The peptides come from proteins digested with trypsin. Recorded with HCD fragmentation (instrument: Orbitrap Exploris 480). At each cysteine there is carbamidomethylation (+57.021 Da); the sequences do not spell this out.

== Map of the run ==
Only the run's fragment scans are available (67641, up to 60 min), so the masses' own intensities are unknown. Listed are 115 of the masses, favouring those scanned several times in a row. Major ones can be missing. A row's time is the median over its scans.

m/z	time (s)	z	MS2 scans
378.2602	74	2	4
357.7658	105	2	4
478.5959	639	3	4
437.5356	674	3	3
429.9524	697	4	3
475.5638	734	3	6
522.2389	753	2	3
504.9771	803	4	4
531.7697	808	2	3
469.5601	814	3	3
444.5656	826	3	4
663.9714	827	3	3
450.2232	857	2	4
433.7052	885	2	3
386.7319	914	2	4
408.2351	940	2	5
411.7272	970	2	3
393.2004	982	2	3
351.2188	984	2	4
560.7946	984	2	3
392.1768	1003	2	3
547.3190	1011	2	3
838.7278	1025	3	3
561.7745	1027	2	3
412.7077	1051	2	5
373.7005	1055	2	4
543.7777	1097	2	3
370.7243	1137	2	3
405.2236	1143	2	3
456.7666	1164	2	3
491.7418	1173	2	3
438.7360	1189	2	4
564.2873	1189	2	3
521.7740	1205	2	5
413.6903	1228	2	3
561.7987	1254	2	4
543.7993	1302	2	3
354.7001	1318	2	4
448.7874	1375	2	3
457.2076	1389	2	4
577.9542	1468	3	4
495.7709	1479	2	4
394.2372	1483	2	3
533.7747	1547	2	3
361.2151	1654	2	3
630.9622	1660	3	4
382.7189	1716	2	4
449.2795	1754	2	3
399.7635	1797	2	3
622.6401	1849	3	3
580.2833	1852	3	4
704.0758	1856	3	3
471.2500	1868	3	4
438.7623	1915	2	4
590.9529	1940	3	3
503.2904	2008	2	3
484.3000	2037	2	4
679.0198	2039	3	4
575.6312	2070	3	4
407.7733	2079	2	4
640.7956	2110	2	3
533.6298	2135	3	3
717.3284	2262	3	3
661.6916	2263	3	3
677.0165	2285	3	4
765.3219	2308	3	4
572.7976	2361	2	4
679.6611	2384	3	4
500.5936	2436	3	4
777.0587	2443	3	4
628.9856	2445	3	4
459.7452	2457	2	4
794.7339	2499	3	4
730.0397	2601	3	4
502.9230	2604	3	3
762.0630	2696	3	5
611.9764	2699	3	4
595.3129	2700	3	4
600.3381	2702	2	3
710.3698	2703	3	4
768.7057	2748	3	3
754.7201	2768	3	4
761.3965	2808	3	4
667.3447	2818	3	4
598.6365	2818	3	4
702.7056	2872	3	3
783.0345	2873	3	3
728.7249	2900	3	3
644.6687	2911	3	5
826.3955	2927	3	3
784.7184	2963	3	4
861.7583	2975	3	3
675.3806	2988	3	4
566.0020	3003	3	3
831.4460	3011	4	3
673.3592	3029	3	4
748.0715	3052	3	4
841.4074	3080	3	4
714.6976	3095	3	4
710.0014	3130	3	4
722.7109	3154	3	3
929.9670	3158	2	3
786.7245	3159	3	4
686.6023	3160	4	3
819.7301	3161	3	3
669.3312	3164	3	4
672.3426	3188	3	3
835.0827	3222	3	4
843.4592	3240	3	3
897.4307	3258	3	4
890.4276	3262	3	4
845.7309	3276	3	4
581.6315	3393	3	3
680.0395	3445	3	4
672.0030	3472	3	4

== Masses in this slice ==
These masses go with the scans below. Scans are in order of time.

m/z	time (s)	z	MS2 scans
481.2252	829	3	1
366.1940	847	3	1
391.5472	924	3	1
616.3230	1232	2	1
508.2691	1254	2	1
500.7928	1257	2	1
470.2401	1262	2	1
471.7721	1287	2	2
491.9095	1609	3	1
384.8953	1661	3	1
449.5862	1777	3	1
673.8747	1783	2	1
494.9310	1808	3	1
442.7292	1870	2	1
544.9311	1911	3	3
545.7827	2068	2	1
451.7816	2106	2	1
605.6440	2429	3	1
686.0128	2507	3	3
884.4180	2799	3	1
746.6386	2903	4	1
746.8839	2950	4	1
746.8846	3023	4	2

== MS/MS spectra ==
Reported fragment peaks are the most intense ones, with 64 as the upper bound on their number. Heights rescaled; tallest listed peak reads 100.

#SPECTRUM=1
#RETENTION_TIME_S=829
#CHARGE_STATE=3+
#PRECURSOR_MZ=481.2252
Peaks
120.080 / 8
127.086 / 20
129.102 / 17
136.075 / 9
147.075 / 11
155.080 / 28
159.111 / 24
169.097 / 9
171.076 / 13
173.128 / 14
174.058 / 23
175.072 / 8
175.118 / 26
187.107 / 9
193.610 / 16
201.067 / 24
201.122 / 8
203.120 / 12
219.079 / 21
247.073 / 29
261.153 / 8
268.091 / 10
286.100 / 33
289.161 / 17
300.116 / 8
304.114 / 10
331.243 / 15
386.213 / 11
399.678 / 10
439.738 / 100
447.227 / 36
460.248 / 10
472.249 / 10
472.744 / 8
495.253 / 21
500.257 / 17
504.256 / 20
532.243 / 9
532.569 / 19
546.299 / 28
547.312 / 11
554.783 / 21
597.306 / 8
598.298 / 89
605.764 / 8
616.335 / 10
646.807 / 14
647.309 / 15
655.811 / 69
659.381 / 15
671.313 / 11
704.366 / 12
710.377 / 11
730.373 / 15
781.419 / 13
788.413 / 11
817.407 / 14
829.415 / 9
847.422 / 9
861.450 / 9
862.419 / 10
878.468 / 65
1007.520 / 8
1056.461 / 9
Annotation:
175.12,y1
331.24,y2
547.31,y4
710.38,y5
781.42,y6
878.47,y7
439.74,y7^2
504.26,y8^2
554.78,y9^2
598.30,y10^2
655.81,y11^2
247.07,b2
861.45,y7-17
495.25,y8-18^2
646.81,y11-18^2
219.08,a2
169.10,PA internal
286.10,DST-18 internal
304.11,DST internal
136.08,imm Y
647.31,y11-18^2 isotope
Candidate: MDSTEPAYSEK[Dimethyl]R (confidence 90%)

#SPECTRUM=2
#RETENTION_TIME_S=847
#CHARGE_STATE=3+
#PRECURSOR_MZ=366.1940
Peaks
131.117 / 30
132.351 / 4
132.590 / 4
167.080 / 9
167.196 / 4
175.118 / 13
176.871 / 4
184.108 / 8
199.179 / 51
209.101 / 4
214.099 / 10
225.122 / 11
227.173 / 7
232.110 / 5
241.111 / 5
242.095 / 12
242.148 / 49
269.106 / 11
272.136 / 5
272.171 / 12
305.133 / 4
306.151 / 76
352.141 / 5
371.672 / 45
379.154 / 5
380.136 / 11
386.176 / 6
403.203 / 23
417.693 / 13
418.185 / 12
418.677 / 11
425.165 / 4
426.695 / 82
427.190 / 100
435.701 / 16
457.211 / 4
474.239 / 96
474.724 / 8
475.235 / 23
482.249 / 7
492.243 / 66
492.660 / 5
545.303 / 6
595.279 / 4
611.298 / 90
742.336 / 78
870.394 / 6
Annotation:
175.12,y1
403.20,y3
474.24,y4
611.30,y5
306.15,y5^2
742.34,y6
371.67,y6^2
870.39,y7
435.70,y7^2
492.24,y8^2
227.17,b2
272.14,y2-17
386.18,y3-17
457.21,y4-17
427.19,y7-17^2
199.18,a2
209.10,HA internal
241.11,MH-28 internal
242.15,LQ internal
269.11,MH internal
Candidate: LLQMHANNR (confidence 99%)

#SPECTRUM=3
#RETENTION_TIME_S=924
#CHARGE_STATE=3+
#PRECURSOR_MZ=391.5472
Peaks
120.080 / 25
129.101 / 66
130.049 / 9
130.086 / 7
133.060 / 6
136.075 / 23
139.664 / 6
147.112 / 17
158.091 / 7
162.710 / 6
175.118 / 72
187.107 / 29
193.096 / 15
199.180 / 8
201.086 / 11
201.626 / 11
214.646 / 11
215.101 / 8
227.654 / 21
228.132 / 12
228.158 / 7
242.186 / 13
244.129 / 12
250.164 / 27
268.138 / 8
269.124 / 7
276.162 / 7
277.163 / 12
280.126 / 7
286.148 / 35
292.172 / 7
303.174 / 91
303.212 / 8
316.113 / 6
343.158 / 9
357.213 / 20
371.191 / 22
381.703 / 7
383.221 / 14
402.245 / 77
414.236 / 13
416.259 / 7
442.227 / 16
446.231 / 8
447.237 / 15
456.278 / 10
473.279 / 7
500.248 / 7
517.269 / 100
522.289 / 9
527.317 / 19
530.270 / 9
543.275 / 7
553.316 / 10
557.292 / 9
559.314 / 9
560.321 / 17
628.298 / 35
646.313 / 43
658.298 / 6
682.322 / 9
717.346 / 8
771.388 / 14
Annotation: no ion series assigned
Candidate: no peptide assigned

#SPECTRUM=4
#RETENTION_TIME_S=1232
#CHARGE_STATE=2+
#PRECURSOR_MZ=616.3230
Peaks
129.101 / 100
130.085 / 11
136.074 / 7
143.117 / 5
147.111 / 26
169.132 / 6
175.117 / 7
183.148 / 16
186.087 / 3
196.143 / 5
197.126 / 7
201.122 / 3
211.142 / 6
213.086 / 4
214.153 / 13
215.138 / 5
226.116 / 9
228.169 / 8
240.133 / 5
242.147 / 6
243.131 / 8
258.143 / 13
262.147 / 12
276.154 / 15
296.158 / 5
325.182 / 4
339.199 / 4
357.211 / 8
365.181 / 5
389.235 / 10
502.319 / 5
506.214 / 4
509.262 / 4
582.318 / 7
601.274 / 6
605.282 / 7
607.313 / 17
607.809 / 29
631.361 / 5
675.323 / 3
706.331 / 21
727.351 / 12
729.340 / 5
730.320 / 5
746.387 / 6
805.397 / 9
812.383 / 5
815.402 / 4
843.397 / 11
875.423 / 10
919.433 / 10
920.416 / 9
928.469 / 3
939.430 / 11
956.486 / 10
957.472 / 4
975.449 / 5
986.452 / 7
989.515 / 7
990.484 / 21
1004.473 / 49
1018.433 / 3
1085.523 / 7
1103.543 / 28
Annotation:
147.11,y1
276.15,y2
389.24,y3
502.32,y4
631.36,y5
746.39,y6
875.42,y7
1004.47,y8
1103.54,y9
228.17,b2
357.21,b3
601.27,b5
730.32,b6
843.40,b7
956.49,b8
1085.52,b9
129.10,y1-18
130.09,y1-17
258.14,y2-18
365.18,y6-17^2
986.45,y8-18
211.14,b2-17
339.20,b3-18
607.31,p-18^2
607.81,p-17^2
215.14,EL-28 internal
243.13,EL internal
Candidate: KVEEDELLEK (confidence 99%)

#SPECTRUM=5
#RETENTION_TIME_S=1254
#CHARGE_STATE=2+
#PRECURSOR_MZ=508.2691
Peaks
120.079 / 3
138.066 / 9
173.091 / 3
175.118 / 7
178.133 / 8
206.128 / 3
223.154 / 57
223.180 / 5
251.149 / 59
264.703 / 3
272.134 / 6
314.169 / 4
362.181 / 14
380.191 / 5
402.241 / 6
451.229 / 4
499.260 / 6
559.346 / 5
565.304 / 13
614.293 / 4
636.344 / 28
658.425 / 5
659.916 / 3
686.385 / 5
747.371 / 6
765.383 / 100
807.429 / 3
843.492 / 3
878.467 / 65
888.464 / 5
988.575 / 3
Annotation:
175.12,y1
402.24,y4
565.30,y5
636.34,y6
765.38,y7
878.47,y8
251.15,b2
380.19,b3
451.23,b4
614.29,b5
272.13,y3-17
747.37,y7-18
362.18,b3-18
223.15,a2
499.26,p-18^2
314.17,LEA internal
Candidate: HLEAYLGGR (confidence 99%)

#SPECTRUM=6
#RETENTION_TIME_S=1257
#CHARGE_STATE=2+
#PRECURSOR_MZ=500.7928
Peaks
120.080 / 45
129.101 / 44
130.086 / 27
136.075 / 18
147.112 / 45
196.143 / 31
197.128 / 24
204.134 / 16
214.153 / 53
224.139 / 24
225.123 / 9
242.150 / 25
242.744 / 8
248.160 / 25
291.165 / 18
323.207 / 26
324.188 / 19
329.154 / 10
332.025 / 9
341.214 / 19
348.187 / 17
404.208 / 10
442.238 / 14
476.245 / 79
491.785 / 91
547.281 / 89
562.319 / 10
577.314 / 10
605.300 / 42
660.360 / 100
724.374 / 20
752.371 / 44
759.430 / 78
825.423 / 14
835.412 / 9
Annotation:
147.11,y1
204.13,y2
291.17,y3
348.19,y4
476.25,y6
547.28,y7
660.36,y8
759.43,y9
242.15,b2
341.21,b3
129.10,y1-18
130.09,y1-17
224.14,b2-18
225.12,b2-17
323.21,b3-18
324.19,b3-17
214.15,a2
491.79,p-18^2
Candidate: QLVLAGAGSGK (confidence 99%)

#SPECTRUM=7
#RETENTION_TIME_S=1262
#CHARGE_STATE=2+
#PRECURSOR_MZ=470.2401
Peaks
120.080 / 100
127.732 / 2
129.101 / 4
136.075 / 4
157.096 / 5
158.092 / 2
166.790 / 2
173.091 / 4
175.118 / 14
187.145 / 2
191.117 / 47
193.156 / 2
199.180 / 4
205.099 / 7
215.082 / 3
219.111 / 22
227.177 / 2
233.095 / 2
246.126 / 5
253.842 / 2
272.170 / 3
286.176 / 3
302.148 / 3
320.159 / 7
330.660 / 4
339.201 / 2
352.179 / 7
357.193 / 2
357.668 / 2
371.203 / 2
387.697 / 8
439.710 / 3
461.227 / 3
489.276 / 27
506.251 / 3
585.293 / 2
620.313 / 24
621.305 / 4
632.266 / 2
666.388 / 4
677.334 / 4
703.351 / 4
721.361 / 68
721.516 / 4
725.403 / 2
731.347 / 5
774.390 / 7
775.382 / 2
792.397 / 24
Annotation:
175.12,y1
489.28,y4
620.31,y5
721.36,y6
792.40,y7
219.11,b2
320.16,b3
158.09,y1-17
371.20,y3-17
703.35,y6-18
352.18,y6-18^2
774.39,y7-18
775.38,y7-17
387.70,y7-18^2
302.15,b3-18
191.12,a2
461.23,p-18^2
173.09,AT internal
205.10,TM-28 internal
215.08,TM-18 internal
233.10,TM internal
120.08,imm F
Candidate: FATMTNVR (confidence 98%)

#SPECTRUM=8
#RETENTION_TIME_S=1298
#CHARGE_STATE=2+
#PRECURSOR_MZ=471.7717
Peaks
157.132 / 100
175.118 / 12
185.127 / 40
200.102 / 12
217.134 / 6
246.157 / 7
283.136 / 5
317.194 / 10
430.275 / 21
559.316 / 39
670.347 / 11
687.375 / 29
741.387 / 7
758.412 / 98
Annotation:
175.12,y1
246.16,y2
317.19,y3
430.28,y4
559.32,y5
687.38,y6
758.41,y7
185.13,b2
670.35,y6-17
741.39,y7-17
157.13,a2
200.10,AQ internal
Candidate: AIAQELAAR (confidence 99%)

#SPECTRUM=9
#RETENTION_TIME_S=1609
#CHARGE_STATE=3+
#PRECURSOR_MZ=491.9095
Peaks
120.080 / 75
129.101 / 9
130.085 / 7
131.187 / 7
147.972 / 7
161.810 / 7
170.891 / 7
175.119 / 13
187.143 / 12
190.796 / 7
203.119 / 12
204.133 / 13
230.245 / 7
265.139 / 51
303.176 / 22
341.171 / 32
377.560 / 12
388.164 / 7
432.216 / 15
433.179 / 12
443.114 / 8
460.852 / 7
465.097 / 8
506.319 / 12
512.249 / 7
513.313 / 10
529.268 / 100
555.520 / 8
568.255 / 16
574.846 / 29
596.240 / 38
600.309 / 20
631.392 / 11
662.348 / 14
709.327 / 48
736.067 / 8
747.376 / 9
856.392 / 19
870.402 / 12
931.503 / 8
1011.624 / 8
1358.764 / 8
Annotation:
175.12,y1
303.18,y2
432.22,y3
529.27,y4
265.14,y4^2
600.31,y5
747.38,y6
512.25,y4-17
433.18,b4-18
596.24,b5-18
709.33,b6-18
856.39,b7-18
120.08,imm F
Candidate: EPSHYIFAPEQR (confidence 98%)

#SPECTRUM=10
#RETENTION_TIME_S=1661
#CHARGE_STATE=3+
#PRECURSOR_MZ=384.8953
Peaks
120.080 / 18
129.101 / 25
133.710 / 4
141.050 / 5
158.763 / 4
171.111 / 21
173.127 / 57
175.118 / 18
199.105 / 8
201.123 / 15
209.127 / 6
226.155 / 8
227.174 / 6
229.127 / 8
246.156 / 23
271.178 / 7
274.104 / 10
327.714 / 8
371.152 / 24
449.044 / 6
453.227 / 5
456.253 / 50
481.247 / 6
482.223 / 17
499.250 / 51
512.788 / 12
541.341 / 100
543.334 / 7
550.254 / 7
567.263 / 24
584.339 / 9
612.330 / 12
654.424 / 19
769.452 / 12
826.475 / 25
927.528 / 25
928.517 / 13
Annotation:
175.12,y1
246.16,y2
541.34,y5
271.18,y5^2
654.42,y6
327.71,y6^2
769.45,y7
826.48,y8
927.53,y9
512.79,y10^2
226.16,b2
499.25,b5
612.33,b6
229.13,y2-17
209.13,b2-17
481.25,b5-18
482.22,b5-17
584.34,a6
171.11,PT-28 internal
199.11,PT internal
227.17,IL internal
274.10,TGD internal
371.15,PTGD internal
Candidate: KPTGDILS[Dehydrated]IAR (confidence 85%)

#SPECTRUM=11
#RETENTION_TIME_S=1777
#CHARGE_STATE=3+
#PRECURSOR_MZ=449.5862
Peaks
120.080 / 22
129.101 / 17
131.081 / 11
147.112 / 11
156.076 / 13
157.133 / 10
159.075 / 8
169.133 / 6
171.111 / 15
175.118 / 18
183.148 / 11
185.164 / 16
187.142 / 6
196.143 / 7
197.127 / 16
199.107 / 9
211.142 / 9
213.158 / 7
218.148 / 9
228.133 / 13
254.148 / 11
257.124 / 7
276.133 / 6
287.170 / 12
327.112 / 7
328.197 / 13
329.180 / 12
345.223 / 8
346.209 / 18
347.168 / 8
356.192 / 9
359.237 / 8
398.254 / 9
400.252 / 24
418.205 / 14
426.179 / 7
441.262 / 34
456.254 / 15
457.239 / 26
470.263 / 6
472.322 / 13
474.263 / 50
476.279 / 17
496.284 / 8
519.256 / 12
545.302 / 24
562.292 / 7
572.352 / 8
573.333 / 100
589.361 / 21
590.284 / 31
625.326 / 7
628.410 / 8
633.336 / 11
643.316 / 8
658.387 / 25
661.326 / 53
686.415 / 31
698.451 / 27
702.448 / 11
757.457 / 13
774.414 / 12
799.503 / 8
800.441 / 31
Annotation:
147.11,y1
218.15,y2
346.21,y3
474.26,y4
573.33,y5
287.17,y5^2
686.42,y6
757.46,y7
519.26,b5
590.28,b6
661.33,b7
774.41,b8
129.10,y1-18
328.20,y3-18
329.18,y3-17
456.25,y4-18
457.24,y4-17
643.32,b7-18
562.29,a6
633.34,a7
185.16,IV-28 internal
213.16,IV internal
228.13,VQ internal
257.12,QQ internal
276.13,AGF internal
347.17,AGFA internal
356.19,VQQ internal
120.08,imm F
Candidate: DKAGFAAIVQQAK (confidence 99%)

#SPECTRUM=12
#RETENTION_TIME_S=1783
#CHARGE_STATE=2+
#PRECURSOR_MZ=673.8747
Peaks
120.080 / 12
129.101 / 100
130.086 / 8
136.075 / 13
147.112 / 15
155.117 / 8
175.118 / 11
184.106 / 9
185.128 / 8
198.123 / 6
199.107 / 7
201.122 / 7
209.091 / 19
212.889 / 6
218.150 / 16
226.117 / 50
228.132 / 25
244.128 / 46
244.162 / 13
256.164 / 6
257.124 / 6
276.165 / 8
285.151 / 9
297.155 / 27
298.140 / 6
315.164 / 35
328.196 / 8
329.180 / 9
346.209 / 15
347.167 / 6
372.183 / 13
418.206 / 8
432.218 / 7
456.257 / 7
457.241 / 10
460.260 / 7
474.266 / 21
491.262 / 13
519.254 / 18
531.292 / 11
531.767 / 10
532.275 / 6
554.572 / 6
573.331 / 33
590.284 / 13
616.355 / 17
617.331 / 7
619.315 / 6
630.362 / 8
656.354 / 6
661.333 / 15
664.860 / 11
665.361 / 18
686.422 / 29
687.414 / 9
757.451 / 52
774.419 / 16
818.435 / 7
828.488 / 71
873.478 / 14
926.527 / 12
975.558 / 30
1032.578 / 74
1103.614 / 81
The same neutral mass as scan 11, in a different charge state and at about the same time. Recurring here: scan 11's b8, y1, y2, y3, y4, y5, y6 and y7.
Annotation:
147.11,y1
218.15,y2
346.21,y3
474.27,y4
573.33,y5
686.42,y6
757.45,y7
828.49,y8
975.56,y9
1032.58,y10
1103.61,y11
616.36,y12^2
244.13,b2
315.16,b3
372.18,b4
519.25,b5
590.28,b6
661.33,b7
774.42,b8
873.48,b9
129.10,y1-18
130.09,y1-17
201.12,y2-17
328.20,y3-18
329.18,y3-17
456.26,y4-18
457.24,y4-17
226.12,b2-18
297.16,b3-18
298.14,b3-17
491.26,a5
664.86,p-18^2
665.36,p-17^2
185.13,AI internal
228.13,VQ internal
256.16,AAI internal
257.12,QQ internal
347.17,AGFA internal
120.08,imm F
Candidate: DKAGFAAIVQQAK (confidence 99%)

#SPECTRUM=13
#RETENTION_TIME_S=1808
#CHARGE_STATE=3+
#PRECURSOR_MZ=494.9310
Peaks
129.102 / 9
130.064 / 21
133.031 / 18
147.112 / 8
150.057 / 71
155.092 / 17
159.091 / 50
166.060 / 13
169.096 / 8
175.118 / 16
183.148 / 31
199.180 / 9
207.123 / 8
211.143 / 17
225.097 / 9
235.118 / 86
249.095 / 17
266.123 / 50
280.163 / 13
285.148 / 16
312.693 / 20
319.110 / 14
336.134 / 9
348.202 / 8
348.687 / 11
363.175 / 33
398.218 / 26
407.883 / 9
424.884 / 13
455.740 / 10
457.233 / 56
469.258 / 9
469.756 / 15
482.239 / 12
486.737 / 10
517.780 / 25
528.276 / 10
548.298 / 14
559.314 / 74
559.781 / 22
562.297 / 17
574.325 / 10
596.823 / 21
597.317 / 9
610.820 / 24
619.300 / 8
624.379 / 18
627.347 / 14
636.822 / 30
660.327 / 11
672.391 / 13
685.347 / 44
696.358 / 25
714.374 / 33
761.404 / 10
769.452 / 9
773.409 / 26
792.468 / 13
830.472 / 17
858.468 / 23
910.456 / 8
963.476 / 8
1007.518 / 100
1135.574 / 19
Annotation:
150.06,y1
336.13,y2
660.33,y5
773.41,y6
910.46,y7
455.74,y7^2
1007.52,y8
1135.57,y9
636.82,y10^2
424.88,y10^3
685.35,y11^2
457.23,y11^3
211.14,b2
348.20,b3
574.33,b10^2
559.78,y9-17^2
183.15,a2
363.18,PHQ internal
672.39,PHLRPA internal
159.09,imm W
Candidate: LPHQPHLRPAWM (confidence 99%)

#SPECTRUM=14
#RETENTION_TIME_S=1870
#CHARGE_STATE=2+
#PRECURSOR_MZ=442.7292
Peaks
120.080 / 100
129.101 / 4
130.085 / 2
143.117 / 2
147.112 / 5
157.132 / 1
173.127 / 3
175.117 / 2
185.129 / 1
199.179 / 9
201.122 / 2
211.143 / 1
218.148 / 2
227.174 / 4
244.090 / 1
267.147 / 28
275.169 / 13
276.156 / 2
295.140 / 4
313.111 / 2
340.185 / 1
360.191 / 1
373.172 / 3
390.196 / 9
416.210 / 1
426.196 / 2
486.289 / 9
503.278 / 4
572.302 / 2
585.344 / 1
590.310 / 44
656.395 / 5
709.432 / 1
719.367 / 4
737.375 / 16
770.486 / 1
Annotation:
147.11,y1
218.15,y2
275.17,y3
390.20,y4
503.28,y5
590.31,y6
737.38,y7
295.14,b2
129.10,y1-18
130.09,y1-17
201.12,y2-17
373.17,y4-17
572.30,y6-18
719.37,y7-18
267.15,a2
244.09,DGA internal
120.08,imm F
Candidate: FFSIDGAK (confidence 99%)

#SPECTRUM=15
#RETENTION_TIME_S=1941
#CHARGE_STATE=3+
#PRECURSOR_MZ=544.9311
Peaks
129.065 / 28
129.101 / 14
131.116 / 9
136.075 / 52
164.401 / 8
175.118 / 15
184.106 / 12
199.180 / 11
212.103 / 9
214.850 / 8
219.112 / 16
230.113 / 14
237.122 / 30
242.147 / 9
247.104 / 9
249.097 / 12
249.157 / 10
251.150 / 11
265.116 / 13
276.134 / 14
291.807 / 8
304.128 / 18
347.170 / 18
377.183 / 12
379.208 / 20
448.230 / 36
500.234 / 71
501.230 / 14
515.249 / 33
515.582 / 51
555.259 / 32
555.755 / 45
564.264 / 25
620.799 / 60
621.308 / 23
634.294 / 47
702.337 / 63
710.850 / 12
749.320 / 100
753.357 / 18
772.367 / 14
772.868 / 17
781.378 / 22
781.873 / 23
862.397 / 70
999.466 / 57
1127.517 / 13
Annotation:
175.12,y1
448.23,y3
634.29,y5
749.32,y6
862.40,y7
999.47,y8
500.23,y8^2
1127.52,y9
564.26,y9^2
620.80,y10^2
702.34,y11^2
781.38,y13^2
129.07,b2
230.11,b3
555.26,y9-18^2
555.76,y9-17^2
772.37,y13-18^2
772.87,y13-17^2
212.10,b3-18
753.36,b7-18
377.18,b7-18^2
237.12,TY-28 internal
242.15,LQ internal
247.10,TY-18 internal
251.15,HL internal
265.12,TY internal
379.21,LQH internal
136.08,imm Y
781.87,y13^2 isotope
Candidate: AGTYLQHLDADCLR (confidence 99%)

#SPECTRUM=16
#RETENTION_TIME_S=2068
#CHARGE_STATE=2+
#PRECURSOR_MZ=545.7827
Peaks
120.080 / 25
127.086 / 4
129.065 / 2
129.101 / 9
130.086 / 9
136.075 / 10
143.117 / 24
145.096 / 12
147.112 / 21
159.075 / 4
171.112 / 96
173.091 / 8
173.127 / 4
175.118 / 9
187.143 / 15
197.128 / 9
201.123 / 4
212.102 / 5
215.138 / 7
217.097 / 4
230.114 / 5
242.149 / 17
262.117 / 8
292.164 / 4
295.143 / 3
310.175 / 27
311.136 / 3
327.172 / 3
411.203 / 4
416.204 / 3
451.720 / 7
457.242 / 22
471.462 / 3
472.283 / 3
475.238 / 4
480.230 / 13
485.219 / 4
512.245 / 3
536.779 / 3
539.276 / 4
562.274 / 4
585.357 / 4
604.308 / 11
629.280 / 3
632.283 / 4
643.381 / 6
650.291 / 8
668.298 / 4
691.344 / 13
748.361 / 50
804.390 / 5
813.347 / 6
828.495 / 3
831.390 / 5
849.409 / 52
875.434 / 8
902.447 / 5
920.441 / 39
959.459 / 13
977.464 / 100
Annotation:
147.11,y1
310.18,y2
457.24,y3
604.31,y4
691.34,y5
748.36,y6
849.41,y7
920.44,y8
977.46,y9
171.11,b2
242.15,b3
129.10,y1-18
130.09,y1-17
292.16,y2-18
416.20,y7-18^2
451.72,y8-18^2
959.46,y9-18
480.23,y9-18^2
143.12,a2
129.07,GA internal
145.10,AT-28 internal
159.08,TG internal
173.09,AT internal
212.10,GAT-18 internal
230.11,GAT internal
295.14,FF internal
311.14,FY internal
120.08,imm F
136.08,imm Y
Candidate: LGATGSFFYK (confidence 99%)

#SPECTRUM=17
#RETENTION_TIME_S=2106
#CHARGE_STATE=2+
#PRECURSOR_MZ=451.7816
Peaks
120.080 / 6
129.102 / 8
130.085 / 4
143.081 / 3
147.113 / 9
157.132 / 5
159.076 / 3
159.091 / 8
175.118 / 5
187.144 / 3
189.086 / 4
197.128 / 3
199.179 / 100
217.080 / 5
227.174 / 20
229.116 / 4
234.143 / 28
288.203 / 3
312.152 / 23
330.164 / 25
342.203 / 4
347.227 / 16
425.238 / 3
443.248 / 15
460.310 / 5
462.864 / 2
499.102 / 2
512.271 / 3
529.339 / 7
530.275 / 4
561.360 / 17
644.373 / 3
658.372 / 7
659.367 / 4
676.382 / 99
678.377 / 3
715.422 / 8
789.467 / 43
Annotation:
147.11,y1
234.14,y2
347.23,y3
460.31,y4
561.36,y5
676.38,y6
789.47,y7
227.17,b2
342.20,b3
443.25,b4
129.10,y1-18
130.09,y1-17
658.37,y6-18
659.37,y6-17
425.24,b4-18
199.18,a2
189.09,DT-28 internal
217.08,DT internal
229.12,LD internal
312.15,LDT-18 internal
330.16,LDT internal
Candidate: LLDTLLSK (confidence 99%)

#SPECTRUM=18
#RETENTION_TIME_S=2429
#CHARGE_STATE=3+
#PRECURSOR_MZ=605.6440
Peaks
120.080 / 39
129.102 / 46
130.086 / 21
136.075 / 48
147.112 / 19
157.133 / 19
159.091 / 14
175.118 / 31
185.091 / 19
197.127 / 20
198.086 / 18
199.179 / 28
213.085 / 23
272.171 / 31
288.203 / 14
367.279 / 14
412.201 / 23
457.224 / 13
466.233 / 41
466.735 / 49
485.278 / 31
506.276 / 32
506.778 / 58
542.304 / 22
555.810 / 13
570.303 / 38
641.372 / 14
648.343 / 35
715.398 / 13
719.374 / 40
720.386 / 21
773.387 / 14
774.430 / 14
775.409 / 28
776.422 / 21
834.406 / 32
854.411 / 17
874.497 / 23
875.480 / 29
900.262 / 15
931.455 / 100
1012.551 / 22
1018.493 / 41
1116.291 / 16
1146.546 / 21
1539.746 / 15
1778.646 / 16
Annotation:
175.12,y1
272.17,y2
485.28,y4
648.34,y5
719.37,y6
834.41,y7
931.46,y8
466.23,y8^2
1018.49,y9
1146.55,y10
457.22,b5
570.30,b6
129.10,a2
542.30,a6
185.09,SP internal
197.13,VP internal
213.09,PD internal
136.08,imm Y
159.09,imm W
466.74,y8^2 isotope
Candidate: VGGGWLVQSPDAYNVPR (confidence 99%)

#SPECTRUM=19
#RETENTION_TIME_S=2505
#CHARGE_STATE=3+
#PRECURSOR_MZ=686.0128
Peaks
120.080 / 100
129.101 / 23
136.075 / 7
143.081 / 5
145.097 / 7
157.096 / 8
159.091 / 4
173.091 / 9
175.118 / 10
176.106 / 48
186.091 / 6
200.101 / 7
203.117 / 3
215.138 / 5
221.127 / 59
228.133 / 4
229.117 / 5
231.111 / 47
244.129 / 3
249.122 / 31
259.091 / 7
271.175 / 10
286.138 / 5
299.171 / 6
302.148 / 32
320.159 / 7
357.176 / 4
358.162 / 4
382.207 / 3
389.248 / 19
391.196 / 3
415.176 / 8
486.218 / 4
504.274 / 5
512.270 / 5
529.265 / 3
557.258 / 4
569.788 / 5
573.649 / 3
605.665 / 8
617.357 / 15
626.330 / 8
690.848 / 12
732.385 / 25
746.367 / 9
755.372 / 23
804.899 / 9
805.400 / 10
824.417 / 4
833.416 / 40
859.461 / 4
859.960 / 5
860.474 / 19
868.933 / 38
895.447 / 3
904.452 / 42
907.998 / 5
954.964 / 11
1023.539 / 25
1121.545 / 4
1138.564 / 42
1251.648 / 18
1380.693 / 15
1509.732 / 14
Annotation:
175.12,y1
389.25,y3
504.27,y4
617.36,y5
732.39,y6
860.47,y7
1023.54,y8
512.27,y8^2
1138.56,y9
569.79,y9^2
1251.65,y10
626.33,y10^2
1380.69,y11
690.85,y11^2
1509.73,y12
755.37,y12^2
804.90,y13^2
833.42,y14^2
868.93,y15^2
904.45,y16^2
249.12,b2
320.16,b3
391.20,b4
271.18,y2-17
244.13,y4-17^2
1121.55,y9-17
746.37,y12-18^2
824.42,y14-18^2
895.45,y16-18^2
231.11,b2-18
302.15,b3-18
221.13,a2
129.10,GV-28 internal
143.08,AA internal
145.10,TA-28 internal
157.10,GV internal
173.09,TA internal
200.10,AAG internal
215.14,TL internal
228.13,AGV internal
229.12,VE internal
259.09,EE internal
286.14,GVE internal
299.17,AAGV internal
357.18,AGVE internal
120.08,imm F
136.08,imm Y
805.40,y13^2 isotope
Candidate: FTAAGVEEIDYKDLDTLR (confidence 99%)

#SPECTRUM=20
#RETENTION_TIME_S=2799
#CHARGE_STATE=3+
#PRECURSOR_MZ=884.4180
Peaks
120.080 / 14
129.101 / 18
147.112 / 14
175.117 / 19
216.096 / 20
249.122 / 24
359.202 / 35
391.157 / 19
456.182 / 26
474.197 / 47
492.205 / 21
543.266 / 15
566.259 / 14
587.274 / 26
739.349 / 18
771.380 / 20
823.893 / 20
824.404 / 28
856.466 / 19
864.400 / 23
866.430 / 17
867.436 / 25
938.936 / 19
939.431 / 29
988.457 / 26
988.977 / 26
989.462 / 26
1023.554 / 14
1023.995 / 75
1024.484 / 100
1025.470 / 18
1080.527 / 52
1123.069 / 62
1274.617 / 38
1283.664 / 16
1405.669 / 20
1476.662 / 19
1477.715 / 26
Annotation:
175.12,y1
359.20,y3
1274.62,y12
1405.67,y13
823.89,y16^2
938.94,y18^2
988.46,y19^2
1024.00,y20^2
1080.53,y21^2
391.16,b3
492.21,b4
474.20,b4-18
587.27,b5-18
249.12,a2
216.10,NT internal
120.08,imm F
939.43,y18^2 isotope
Candidate: EFNTIAVDDGIAMGHGGMLYSLPSR (confidence 90%)

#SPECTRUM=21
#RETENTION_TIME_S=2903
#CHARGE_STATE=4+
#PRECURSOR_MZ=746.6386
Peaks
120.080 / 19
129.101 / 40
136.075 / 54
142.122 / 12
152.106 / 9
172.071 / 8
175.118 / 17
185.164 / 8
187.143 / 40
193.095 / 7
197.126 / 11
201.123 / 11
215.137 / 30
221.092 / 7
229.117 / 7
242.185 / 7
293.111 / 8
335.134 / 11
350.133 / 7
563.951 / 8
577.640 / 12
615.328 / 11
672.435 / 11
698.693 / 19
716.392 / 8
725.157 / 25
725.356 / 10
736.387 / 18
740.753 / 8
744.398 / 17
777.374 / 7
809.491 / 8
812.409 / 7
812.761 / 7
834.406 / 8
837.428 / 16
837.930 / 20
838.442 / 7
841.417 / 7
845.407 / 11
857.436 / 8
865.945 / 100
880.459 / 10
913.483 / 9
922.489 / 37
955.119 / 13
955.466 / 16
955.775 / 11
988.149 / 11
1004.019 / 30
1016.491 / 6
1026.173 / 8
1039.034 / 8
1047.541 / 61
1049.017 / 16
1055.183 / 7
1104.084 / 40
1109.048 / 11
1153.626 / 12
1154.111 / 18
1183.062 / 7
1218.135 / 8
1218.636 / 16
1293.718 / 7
Annotation:
175.12,y1
672.44,y6
809.49,y7
1293.72,y11
744.40,y13^2
837.43,y15^2
865.95,y16^2
577.64,y16^3
922.49,y17^2
615.33,y17^3
1004.02,y18^2
1047.54,y19^2
698.69,y19^3
1104.08,y20^2
736.39,y20^3
1153.63,y21^2
1218.14,y22^2
215.14,b2
777.37,b7
857.44,y16-17^2
913.48,y17-18^2
1039.03,y19-17^2
197.13,b2-18
187.14,a2
172.07,NG internal
193.10,GY-28 internal
201.12,IS internal
221.09,GY internal
229.12,EV internal
293.11,YE internal
335.13,NGY internal
350.13,GYE internal
136.08,imm Y
837.93,y15^2 isotope
1218.64,y22^2 isotope
Candidate: LTNGYEVISYIGGEGHNLQEHSVVLVR (confidence 99%)

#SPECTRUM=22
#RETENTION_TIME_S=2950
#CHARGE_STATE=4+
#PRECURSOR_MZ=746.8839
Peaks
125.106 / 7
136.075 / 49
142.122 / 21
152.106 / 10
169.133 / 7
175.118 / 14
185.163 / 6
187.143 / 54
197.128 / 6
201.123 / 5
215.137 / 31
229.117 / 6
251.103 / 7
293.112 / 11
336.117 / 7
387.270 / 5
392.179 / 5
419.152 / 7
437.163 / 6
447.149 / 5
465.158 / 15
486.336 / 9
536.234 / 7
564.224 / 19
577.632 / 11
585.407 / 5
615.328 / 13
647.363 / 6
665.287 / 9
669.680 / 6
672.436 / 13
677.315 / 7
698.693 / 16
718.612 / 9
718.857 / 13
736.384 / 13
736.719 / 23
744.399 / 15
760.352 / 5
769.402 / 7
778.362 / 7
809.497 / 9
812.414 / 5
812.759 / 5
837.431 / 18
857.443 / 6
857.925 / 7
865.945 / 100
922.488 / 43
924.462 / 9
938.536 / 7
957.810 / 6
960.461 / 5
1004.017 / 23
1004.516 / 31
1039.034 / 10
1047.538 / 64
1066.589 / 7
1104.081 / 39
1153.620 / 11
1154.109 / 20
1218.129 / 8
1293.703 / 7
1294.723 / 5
Compared with scan 21, this peptide measures about 0.98 Da heavier. The peaks in common include scan 21's y17^3, y18^2, y19^2, y19^3, y20^2, y20^3, y21^2 and y22^2. Moved by the same mass: that scan's b7 to 778.36.
Annotation:
175.12,y1
387.27,y3
486.34,y4
585.41,y5
672.44,y6
809.50,y7
938.54,y8
1066.59,y9
1293.70,y11
647.36,y11^2
744.40,y13^2
837.43,y15^2
865.95,y16^2
577.63,y16^3
922.49,y17^2
615.33,y17^3
1004.02,y18^2
669.68,y18^3
1047.54,y19^2
698.69,y19^3
1104.08,y20^2
736.38,y20^3
1153.62,y21^2
769.40,y21^3
1218.13,y22^2
812.41,y22^3
957.81,y26^3
718.61,y26^4
215.14,b2
778.36,b7
857.44,y16-17^2
1039.03,y19-17^2
197.13,b2-18
760.35,b7-18
960.46,b9-18
187.14,a2
201.12,IS internal
229.12,EV internal
251.10,SY internal
293.11,YE internal
336.12,N[Deamidated]GY internal
392.18,YEV internal
437.16,TN[Deamidated]GY internal
465.16,N[Deamidated]GYE internal
136.08,imm Y
718.86,y26^4 isotope
736.72,y20^3 isotope
1004.52,y18^2 isotope
Candidate: LTN[Deamidated]GYEVISYIGGEGHNLQEHSVVLVR (confidence 90%)

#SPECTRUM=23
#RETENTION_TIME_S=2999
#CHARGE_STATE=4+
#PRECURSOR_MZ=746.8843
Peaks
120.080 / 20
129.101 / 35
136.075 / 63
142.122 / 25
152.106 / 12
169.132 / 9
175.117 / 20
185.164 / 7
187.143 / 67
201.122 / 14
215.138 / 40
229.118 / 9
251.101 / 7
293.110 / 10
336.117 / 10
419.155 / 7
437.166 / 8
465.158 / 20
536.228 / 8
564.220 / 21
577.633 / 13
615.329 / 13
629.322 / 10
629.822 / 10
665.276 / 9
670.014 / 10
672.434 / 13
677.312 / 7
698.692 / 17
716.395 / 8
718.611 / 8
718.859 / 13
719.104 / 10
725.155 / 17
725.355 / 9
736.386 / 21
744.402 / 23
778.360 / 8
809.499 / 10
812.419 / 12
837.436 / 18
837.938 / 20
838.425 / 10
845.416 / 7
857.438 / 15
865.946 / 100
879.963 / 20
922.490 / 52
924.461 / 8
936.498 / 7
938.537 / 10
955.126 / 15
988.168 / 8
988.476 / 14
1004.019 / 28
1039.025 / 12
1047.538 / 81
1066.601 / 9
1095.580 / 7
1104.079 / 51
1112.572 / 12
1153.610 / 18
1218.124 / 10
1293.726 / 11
Same precursor as scan 22. Recurring here: that scan's y19^2, y19^3, y20^2, y20^3, y21^2, y22^2, y22^3 and y26^4.
Annotation:
175.12,y1
672.43,y6
809.50,y7
938.54,y8
1066.60,y9
1293.73,y11
744.40,y13^2
837.44,y15^2
865.95,y16^2
577.63,y16^3
922.49,y17^2
615.33,y17^3
1004.02,y18^2
1047.54,y19^2
698.69,y19^3
1104.08,y20^2
736.39,y20^3
1153.61,y21^2
1218.12,y22^2
812.42,y22^3
718.61,y26^4
215.14,b2
778.36,b7
857.44,y16-17^2
1039.03,y19-17^2
187.14,a2
201.12,IS internal
229.12,EV internal
251.10,SY internal
293.11,YE internal
336.12,N[Deamidated]GY internal
437.17,TN[Deamidated]GY internal
465.16,N[Deamidated]GYE internal
136.08,imm Y
718.86,y26^4 isotope
719.10,y26^4 2nd isotope
837.94,y15^2 isotope
Candidate: LTN[Deamidated]GYEVISYIGGEGHNLQEHSVVLVR (confidence 95%)

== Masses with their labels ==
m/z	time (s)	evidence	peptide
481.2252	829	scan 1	MDSTEPAYSEK[Dimethyl]R
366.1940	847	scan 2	LLQMHANNR
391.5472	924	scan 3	not assigned
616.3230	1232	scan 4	KVEEDELLEK
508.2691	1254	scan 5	HLEAYLGGR
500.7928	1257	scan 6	QLVLAGAGSGK
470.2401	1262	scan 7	FATMTNVR
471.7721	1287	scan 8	AIAQELAAR
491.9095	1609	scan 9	EPSHYIFAPEQR
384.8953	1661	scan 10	KPTGDILS[Dehydrated]IAR
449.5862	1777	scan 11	DKAGFAAIVQQAK
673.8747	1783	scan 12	DKAGFAAIVQQAK
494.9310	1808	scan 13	LPHQPHLRPAWM
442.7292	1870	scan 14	FFSIDGAK
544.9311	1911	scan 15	AGTYLQHLDADCLR
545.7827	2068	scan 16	LGATGSFFYK
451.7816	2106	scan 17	LLDTLLSK
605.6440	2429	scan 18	VGGGWLVQSPDAYNVPR
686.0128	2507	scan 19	FTAAGVEEIDYKDLDTLR
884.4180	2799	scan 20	EFNTIAVDDGIAMGHGGMLYSLPSR
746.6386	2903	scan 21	LTNGYEVISYIGGEGHNLQEHSVVLVR
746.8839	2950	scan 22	LTN[Deamidated]GYEVISYIGGEGHNLQEHSVVLVR
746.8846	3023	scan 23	LTN[Deamidated]GYEVISYIGGEGHNLQEHSVVLVR